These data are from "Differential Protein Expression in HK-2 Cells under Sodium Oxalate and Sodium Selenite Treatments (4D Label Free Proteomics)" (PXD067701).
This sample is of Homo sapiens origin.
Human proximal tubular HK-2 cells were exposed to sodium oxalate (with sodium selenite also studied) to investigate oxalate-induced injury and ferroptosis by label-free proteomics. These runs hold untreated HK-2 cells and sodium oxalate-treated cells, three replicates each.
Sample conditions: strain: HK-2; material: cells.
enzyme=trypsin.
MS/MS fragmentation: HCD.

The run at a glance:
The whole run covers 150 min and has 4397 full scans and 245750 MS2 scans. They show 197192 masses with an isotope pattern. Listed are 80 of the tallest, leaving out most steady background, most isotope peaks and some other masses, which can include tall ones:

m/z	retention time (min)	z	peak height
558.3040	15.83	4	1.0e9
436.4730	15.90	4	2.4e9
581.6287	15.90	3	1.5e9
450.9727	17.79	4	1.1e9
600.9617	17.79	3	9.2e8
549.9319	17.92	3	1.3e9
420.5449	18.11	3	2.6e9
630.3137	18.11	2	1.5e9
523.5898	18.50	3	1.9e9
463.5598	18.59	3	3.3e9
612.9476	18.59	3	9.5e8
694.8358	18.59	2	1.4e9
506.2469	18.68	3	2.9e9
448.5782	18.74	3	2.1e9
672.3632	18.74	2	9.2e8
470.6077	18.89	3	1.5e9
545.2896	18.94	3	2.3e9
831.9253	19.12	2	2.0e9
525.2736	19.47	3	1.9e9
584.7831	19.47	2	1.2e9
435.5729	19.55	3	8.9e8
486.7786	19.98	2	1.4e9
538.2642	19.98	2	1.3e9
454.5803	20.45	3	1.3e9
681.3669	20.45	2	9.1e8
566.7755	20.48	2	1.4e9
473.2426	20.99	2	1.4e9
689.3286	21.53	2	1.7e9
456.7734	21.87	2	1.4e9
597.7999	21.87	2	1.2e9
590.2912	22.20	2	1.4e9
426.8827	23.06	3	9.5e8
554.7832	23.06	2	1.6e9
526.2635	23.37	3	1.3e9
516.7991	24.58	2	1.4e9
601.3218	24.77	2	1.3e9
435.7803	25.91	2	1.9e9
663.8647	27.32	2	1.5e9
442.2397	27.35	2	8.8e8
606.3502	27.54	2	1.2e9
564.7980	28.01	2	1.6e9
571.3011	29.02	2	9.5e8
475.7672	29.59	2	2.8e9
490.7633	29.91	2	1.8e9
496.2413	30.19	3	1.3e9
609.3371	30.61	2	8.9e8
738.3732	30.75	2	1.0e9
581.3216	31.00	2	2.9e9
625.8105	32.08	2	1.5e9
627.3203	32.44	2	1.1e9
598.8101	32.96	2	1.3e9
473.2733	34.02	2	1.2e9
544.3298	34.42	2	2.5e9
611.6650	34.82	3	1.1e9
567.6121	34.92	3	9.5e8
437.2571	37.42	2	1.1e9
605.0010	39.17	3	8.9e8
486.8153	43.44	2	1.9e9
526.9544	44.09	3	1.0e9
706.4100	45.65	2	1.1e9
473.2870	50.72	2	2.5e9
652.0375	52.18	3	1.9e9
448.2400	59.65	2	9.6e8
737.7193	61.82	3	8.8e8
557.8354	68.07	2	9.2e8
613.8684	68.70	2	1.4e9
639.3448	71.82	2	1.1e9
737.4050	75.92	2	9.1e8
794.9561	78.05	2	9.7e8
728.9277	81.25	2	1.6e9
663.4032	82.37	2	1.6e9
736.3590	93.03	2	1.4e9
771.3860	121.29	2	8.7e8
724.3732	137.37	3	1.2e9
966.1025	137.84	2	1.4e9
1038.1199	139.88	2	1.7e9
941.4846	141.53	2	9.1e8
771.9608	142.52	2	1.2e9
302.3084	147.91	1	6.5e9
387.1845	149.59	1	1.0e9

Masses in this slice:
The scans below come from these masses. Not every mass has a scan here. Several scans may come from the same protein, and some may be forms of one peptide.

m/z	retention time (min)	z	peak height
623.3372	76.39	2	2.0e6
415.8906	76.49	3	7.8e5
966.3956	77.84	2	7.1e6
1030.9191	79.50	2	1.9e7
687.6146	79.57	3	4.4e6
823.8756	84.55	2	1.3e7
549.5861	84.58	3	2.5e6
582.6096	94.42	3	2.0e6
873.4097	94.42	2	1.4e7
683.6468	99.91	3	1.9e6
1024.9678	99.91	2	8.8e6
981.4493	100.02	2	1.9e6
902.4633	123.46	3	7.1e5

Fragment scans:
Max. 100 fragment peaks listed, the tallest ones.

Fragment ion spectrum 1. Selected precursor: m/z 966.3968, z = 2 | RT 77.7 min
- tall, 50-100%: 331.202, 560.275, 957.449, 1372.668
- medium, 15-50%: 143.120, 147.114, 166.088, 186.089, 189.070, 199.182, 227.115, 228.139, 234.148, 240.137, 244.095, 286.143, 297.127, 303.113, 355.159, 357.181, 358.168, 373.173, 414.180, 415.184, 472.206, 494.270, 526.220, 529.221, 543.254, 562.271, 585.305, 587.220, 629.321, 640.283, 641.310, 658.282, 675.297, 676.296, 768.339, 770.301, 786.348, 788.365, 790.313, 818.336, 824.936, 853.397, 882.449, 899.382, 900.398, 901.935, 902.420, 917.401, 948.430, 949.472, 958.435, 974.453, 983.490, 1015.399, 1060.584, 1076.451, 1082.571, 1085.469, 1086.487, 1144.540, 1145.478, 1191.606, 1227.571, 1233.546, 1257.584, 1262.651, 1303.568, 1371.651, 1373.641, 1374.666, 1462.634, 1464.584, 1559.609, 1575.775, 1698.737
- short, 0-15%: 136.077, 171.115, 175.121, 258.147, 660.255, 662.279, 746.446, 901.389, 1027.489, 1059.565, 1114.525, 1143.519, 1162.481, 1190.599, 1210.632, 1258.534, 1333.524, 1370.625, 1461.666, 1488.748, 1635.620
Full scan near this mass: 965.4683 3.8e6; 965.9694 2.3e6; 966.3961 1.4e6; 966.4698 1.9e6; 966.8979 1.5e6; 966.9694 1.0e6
Rank 1: EKDPGMGAMGGMGGGMGGGMF (high)
From: 60 kDa heat shock protein, mitochondrial (HSPD1, P10809)
Fragment assignments: 166.09 y1 | 240.14 b2-H2O | 258.15 b2 | 297.13 y2 | 355.16 b3-H2O | 373.17 b3 | 640.28 b6-H2O | 658.28 b6 | 768.34 b8-H2O | 770.30 y9 | 786.35 b8 | 818.34 b19²⁺ | 899.38 b9-H2O | 917.40 b9 | 1015.40 y12 | 1162.48 b12 | 1258.53 b14-H2O | 1333.52 b15 | 1464.58 b16 | 1559.61 y18 | 1635.62 b19

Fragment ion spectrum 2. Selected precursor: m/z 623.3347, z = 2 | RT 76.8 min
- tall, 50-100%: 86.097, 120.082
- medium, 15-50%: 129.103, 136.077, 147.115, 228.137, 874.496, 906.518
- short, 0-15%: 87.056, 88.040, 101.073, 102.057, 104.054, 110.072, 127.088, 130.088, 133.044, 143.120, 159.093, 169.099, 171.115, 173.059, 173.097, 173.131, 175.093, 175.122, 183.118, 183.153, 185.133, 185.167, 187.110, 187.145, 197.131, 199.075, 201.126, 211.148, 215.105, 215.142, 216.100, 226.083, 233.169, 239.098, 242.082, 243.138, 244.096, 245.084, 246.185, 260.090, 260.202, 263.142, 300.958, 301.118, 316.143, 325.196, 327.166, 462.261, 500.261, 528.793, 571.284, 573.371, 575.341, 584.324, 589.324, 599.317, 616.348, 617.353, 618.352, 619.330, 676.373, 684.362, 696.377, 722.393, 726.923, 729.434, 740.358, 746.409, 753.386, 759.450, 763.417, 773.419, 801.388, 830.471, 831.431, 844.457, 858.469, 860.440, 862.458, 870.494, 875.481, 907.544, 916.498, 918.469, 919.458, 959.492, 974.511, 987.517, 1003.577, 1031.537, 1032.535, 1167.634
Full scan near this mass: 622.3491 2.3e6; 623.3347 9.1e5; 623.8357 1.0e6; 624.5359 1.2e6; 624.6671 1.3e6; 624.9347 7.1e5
Rank 1: DVLSFIQMHR (low)
From: Cap-specific mRNA (nucleoside-2'-O-)-methyltransferase 1 (CMTR1, Q8N1G2), if the peptide is right
Fragment assignments: 86.10 imm(L/I) | 88.04 a1 | 101.07 imm(Q) | 104.05 imm(M) | 110.07 imm(H) | 120.08 imm(F) | 175.12 y1 | 187.11 a2 | 215.11 b2 | 571.28 y4 | 684.36 y5 | 831.43 y6 | 918.47 y7 | 1031.54 y8 | 1032.54 y8 M+1

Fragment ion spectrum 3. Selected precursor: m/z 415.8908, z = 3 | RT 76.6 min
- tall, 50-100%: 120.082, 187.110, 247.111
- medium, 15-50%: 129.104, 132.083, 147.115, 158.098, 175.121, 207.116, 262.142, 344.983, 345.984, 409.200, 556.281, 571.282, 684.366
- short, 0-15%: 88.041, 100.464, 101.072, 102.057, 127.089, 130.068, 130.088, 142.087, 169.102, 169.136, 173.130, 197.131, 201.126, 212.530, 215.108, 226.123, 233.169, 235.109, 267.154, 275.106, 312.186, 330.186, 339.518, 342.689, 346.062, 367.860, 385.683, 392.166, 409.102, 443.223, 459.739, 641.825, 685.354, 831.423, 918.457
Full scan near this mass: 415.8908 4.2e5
Rank 1: DVLSFIQMHR (high)
From: Cap-specific mRNA (nucleoside-2'-O-)-methyltransferase 1 (CMTR1, Q8N1G2)
Fragment assignments: 88.04 a1 | 101.07 imm(Q) | 120.08 imm(F) | 175.12 y1 | 187.11 a2 | 215.11 b2 | 312.19 y2 | 342.69 y5²⁺ | 443.22 y3 | 459.74 y7²⁺ | 571.28 y4 | 684.37 y5 | 831.42 y6 | 918.46 y7

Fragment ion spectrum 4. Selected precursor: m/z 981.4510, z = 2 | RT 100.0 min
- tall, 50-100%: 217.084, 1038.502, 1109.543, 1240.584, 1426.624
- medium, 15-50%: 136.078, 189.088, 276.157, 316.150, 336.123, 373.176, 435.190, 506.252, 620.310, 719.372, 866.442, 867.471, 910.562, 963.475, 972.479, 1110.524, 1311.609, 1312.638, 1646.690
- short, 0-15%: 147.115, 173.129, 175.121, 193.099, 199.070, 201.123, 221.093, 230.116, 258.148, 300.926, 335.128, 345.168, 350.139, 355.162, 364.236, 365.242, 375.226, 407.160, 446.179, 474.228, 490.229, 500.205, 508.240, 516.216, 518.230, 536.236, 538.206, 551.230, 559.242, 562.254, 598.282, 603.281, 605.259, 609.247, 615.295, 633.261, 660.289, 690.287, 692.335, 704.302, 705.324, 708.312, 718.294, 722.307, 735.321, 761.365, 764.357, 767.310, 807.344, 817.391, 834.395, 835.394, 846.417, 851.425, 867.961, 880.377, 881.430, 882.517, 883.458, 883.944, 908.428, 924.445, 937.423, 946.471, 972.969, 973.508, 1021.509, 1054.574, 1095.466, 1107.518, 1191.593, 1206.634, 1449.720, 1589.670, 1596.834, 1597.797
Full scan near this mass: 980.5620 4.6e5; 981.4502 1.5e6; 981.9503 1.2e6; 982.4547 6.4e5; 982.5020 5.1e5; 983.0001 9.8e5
Rank 1: SEVGYDAMAGDFVNMVEK (high)
From: 60 kDa heat shock protein, mitochondrial (HSPD1, P10809)
Fragment assignments: 136.08 imm(Y) | 147.12 y1 | 189.09 a2 | 193.10 internal-GY-CO | 199.07 b2-H2O | 217.08 b2 | 221.09 internal-GY | 258.15 y2-H2O | 276.16 y2 | 316.15 b3 | 336.12 internal-GYD | 350.14 internal-YDA | 355.16 b4-H2O | 373.18 b4 | 375.23 y3 | 407.16 internal-GYDA | 435.19 internal-VGYD | 508.24 a5 | 518.23 b5-H2O | 536.24 b5 | 603.28 y5-NH3 | 620.31 y5 | 633.26 b6-H2O | 704.30 b7-H2O | 705.32 y13-NH3²⁺ | 719.37 y6 | 722.31 b7 | 866.44 y7 | 963.48 y8-H2O | 1038.50 y9 | 1109.54 y10 | 1240.58 y11 | 1311.61 y12 | 1426.62 y13 | 1589.67 y14 | 1646.69 y15

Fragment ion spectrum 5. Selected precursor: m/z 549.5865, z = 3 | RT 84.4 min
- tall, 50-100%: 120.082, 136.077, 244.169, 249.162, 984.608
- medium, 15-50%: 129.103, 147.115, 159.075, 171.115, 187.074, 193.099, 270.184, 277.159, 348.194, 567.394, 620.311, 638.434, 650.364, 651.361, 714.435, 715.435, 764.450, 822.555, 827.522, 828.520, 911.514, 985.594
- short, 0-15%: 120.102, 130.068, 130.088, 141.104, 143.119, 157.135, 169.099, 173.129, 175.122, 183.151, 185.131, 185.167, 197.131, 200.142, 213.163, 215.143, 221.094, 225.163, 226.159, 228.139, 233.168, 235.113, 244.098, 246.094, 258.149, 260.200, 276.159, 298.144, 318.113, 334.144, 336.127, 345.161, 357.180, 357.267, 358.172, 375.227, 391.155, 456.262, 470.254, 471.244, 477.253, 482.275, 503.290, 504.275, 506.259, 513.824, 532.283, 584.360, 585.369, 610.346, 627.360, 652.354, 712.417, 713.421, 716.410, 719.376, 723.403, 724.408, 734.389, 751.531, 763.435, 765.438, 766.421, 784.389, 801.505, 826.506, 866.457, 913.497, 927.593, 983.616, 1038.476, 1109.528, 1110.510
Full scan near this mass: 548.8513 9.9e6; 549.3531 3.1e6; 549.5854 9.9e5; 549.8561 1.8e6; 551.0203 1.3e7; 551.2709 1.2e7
Compared with scan 4, this peptide measures about 315.15 Da lighter. Shared peaks include scan 4's y1, y2, y3, y5, y6, y7 and y10.
Rank 1: GYDAMAGDFVNMVEK (high)
From: 60 kDa heat shock protein, mitochondrial (HSPD1, P10809)
Fragment assignments: 120.08 imm(F) | 129.10 y1-H2O | 130.07 y2-NH3²⁺ | 130.09 y1-NH3 | 136.08 imm(Y) | 147.12 y1 | 193.10 a2 | 221.09 b2 | 258.15 y2-H2O | 276.16 y2 | 318.11 b3-H2O | 336.13 b3 | 345.16 internal-VNM | 375.23 y3 | 506.26 y4 | 620.31 y5 | 719.38 y6 | 866.46 y7 | 1038.48 y9 | 1109.53 y10

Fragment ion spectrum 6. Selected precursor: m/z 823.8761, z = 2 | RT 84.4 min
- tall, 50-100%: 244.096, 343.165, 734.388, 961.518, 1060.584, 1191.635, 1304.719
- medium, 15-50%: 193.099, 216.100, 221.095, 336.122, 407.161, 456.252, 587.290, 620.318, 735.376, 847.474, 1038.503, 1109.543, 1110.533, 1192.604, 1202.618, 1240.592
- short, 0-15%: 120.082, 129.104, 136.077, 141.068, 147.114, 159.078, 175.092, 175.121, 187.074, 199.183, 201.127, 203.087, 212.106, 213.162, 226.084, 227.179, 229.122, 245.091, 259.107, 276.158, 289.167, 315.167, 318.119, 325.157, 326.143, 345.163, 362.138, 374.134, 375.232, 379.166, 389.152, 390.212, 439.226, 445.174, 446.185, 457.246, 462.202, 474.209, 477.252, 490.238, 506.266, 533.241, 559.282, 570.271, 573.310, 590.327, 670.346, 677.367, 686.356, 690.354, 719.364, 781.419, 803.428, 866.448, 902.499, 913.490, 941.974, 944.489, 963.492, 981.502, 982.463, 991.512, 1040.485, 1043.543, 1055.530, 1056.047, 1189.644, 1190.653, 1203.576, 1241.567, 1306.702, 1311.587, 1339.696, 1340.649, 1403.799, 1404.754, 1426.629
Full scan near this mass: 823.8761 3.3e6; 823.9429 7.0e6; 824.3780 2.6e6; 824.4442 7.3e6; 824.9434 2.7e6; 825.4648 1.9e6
The same neutral mass as scan 5, in a different charge state and at about the same time. Recurring here: scan 5's y1, y2, y3, y4, y5, y6, y7 and y10.
Rank 1: GYDAMAGDFVNMVEK (high)
From: 60 kDa heat shock protein, mitochondrial (HSPD1, P10809)
Fragment assignments: 120.08 imm(F) | 129.10 y1-H2O | 136.08 imm(Y) | 147.11 y1 | 193.10 a2 | 203.09 b2-H2O | 221.10 b2 | 244.10 internal-AGD | 276.16 y2 | 336.12 b3 | 345.16 internal-VNM | 375.23 y3 | 379.17 a4 | 389.15 b4-H2O | 407.16 b4 | 474.21 internal-NMVE | 506.27 y4 | 620.32 y5 | 719.36 y6 | 866.45 y7 | 1038.50 y9 | 1109.54 y10 | 1240.59 y11 | 1311.59 y12 | 1426.63 y13

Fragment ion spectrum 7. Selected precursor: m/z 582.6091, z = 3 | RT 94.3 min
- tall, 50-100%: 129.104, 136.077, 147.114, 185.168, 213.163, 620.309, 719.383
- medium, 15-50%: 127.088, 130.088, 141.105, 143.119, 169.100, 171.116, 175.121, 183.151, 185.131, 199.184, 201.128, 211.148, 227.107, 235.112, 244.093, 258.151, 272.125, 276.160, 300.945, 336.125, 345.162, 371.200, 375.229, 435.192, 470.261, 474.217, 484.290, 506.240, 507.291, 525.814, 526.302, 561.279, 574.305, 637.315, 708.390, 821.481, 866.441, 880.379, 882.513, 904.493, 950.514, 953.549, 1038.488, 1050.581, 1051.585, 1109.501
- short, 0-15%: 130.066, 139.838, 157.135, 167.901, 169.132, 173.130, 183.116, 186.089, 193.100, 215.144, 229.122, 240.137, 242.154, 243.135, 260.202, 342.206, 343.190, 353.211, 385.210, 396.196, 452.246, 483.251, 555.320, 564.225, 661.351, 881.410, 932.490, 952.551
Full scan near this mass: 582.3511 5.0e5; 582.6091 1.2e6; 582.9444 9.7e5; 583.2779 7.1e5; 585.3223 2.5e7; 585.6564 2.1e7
Relative to scan 5, this peptide measures about 99.07 Da heavier. The peaks in common include scan 5's y1, y2, y3, y5, y6, y7 and y9. Moved by the same mass: scan 5's b3 to 435.19 (b4 here).
Rank 1: VGYDAMAGDFVNMVEK (high)
From: 60 kDa heat shock protein, mitochondrial (HSPD1, P10809)
Fragment assignments: 129.10 a2 | 130.07 y2-NH3²⁺ | 130.09 y1-NH3 | 136.08 imm(Y) | 147.11 y1 | 244.09 internal-AGD | 258.15 y2-H2O | 276.16 y2 | 336.13 internal-GYD | 345.16 internal-VNM | 375.23 y3 | 435.19 b4 | 620.31 y5 | 719.38 y6 | 866.44 y7 | 1038.49 y9

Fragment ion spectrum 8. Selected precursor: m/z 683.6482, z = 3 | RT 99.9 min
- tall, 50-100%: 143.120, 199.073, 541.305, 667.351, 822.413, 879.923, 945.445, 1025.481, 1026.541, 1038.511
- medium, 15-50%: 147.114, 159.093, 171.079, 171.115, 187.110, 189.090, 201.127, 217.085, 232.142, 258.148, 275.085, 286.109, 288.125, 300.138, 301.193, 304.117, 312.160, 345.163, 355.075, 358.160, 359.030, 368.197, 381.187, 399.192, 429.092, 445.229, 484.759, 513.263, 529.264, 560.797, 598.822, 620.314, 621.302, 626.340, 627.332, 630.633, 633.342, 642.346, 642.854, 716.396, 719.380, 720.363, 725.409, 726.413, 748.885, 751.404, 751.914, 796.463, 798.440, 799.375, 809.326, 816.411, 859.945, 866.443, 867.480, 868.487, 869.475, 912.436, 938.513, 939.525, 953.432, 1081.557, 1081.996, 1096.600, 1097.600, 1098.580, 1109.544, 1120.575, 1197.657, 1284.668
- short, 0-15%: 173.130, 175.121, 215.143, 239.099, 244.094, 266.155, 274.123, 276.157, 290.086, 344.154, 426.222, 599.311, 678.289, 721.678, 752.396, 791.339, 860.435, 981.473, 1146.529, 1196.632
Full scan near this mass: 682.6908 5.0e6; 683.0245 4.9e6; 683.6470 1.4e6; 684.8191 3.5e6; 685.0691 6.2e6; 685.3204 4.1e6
Relative to scan 4, the neutral mass is about 87.04 Da heavier. Recurring here: that scan's y1, y2, y5, y6, y7, y9 and y10. Shifted by that mass: that scan's b2 to 304.12 (b3 here), b7 to 809.33 (b8 here).
Rank 1: SSEVGYDAMAGDFVNMVEK (fairly high)
From: 60 kDa heat shock protein, mitochondrial (HSPD1, P10809)
Fragment assignments: 147.11 y1 | 258.15 y2-H2O | 276.16 y2 | 286.11 b3-H2O | 304.12 b3 | 620.31 y5 | 719.38 y6 | 791.34 b8-H2O | 809.33 b8 | 866.44 y7 | 981.47 y8 | 1038.51 y9 | 1109.54 y10

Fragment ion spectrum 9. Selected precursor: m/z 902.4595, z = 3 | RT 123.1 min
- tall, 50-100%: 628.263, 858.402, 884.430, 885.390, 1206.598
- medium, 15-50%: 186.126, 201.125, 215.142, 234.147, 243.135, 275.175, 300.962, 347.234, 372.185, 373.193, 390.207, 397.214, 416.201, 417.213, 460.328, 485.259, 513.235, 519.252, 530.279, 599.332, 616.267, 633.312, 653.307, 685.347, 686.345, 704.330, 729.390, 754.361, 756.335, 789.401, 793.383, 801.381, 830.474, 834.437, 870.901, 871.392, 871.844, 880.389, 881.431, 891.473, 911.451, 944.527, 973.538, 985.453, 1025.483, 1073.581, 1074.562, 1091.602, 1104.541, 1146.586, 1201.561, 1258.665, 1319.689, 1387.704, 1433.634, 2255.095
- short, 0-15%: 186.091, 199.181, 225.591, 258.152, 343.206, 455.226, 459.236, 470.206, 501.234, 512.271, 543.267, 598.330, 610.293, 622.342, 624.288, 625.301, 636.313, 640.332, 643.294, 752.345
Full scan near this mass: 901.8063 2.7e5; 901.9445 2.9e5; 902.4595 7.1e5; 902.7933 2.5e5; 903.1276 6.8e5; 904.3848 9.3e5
Rank 1: GVHFLMADGGFSVEGQENLQEILSK (fairly high)
From: Cap-specific mRNA (nucleoside-2'-O-)-methyltransferase 1 (CMTR1, Q8N1G2)
Fragment assignments: 234.15 y2 | 347.23 y3 | 610.29 b12²⁺ | 685.35 b6 | 944.53 y8 | 985.45 b10 | 1073.58 y9 | 1201.56 b12-H2O | 1206.60 y22²⁺ | 1258.67 y11 | 1387.70 y12

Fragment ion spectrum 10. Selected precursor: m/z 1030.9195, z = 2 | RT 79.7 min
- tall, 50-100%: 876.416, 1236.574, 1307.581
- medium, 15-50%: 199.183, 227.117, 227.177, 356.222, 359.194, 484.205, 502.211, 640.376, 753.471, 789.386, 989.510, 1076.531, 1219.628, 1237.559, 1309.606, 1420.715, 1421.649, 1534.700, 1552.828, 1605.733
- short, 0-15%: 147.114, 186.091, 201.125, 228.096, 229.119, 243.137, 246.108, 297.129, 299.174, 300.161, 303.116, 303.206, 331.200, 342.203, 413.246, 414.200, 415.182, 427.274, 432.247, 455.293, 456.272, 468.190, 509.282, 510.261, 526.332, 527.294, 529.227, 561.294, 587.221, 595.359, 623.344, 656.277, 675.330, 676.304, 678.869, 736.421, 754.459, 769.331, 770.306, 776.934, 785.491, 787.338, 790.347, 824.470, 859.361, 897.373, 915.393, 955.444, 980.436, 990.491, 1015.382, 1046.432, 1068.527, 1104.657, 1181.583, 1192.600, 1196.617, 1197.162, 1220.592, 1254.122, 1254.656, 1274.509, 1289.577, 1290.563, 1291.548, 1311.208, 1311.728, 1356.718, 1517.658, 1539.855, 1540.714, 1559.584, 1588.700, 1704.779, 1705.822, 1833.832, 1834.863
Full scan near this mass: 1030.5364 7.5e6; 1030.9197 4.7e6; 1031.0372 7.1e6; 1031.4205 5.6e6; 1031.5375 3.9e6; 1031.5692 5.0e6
Compared with scan 1, the neutral mass is about 129.05 Da heavier. Recurring here: that scan's y2, y9, y12 and y18. Moved by the same mass: scan 1's b3 to 502.21 (b4 here), b6 to 787.34 (b7 here), b8 to 915.39 (b9 here), b9 to 1046.43 (b10 here).
Rank 1: EEKDPGMGAMGGMGGGMGGGMF (fairly high)
From: 60 kDa heat shock protein, mitochondrial (HSPD1, P10809)
Fragment assignments: 297.13 y2 | 359.19 a3 | 468.19 y5 | 484.21 b4-H2O | 502.21 b4 | 656.28 b6 | 769.33 b7-H2O | 770.31 y9 | 787.34 b7 | 897.37 b9-H2O | 915.39 b9 | 1015.38 y12 | 1046.43 b10 | 1274.51 b13-NH3 | 1559.58 y18

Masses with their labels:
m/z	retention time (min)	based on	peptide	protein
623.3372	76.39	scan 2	DVLSFIQMHR (uncertain)	CMTR1, if the peptide is right
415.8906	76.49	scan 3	DVLSFIQMHR	CMTR1
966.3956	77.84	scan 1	EKDPGMGAMGGMGGGMGGGMF	HSPD1
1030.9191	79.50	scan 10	EEKDPGMGAMGGMGGGMGGGMF	HSPD1
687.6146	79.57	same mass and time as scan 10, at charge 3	EEKDPGMGAMGGMGGGMGGGMF	HSPD1
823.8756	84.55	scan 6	GYDAMAGDFVNMVEK	HSPD1
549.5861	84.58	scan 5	GYDAMAGDFVNMVEK	HSPD1
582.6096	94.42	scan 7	VGYDAMAGDFVNMVEK	HSPD1
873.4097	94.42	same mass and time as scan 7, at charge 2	VGYDAMAGDFVNMVEK	HSPD1
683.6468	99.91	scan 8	SSEVGYDAMAGDFVNMVEK	HSPD1
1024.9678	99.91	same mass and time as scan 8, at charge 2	SSEVGYDAMAGDFVNMVEK	HSPD1
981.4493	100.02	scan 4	SEVGYDAMAGDFVNMVEK	HSPD1
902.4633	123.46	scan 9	GVHFLMADGGFSVEGQENLQEILSK	CMTR1

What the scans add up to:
- Scans 1, 4, 5, 6, 7, 8 and 10: 6 peptides of 60 kDa heat shock protein, mitochondrial (HSPD1, P10809). These scans cover residues 498-516 and 552-573 of its 573 residues.
- Scans 3 and 9: 2 peptides of Cap-specific mRNA (nucleoside-2'-O-)-methyltransferase 1 (CMTR1, Q8N1G2). These scans cover residues 357-381 and 825-834 of its 835 residues. Scan 2 may belong here too.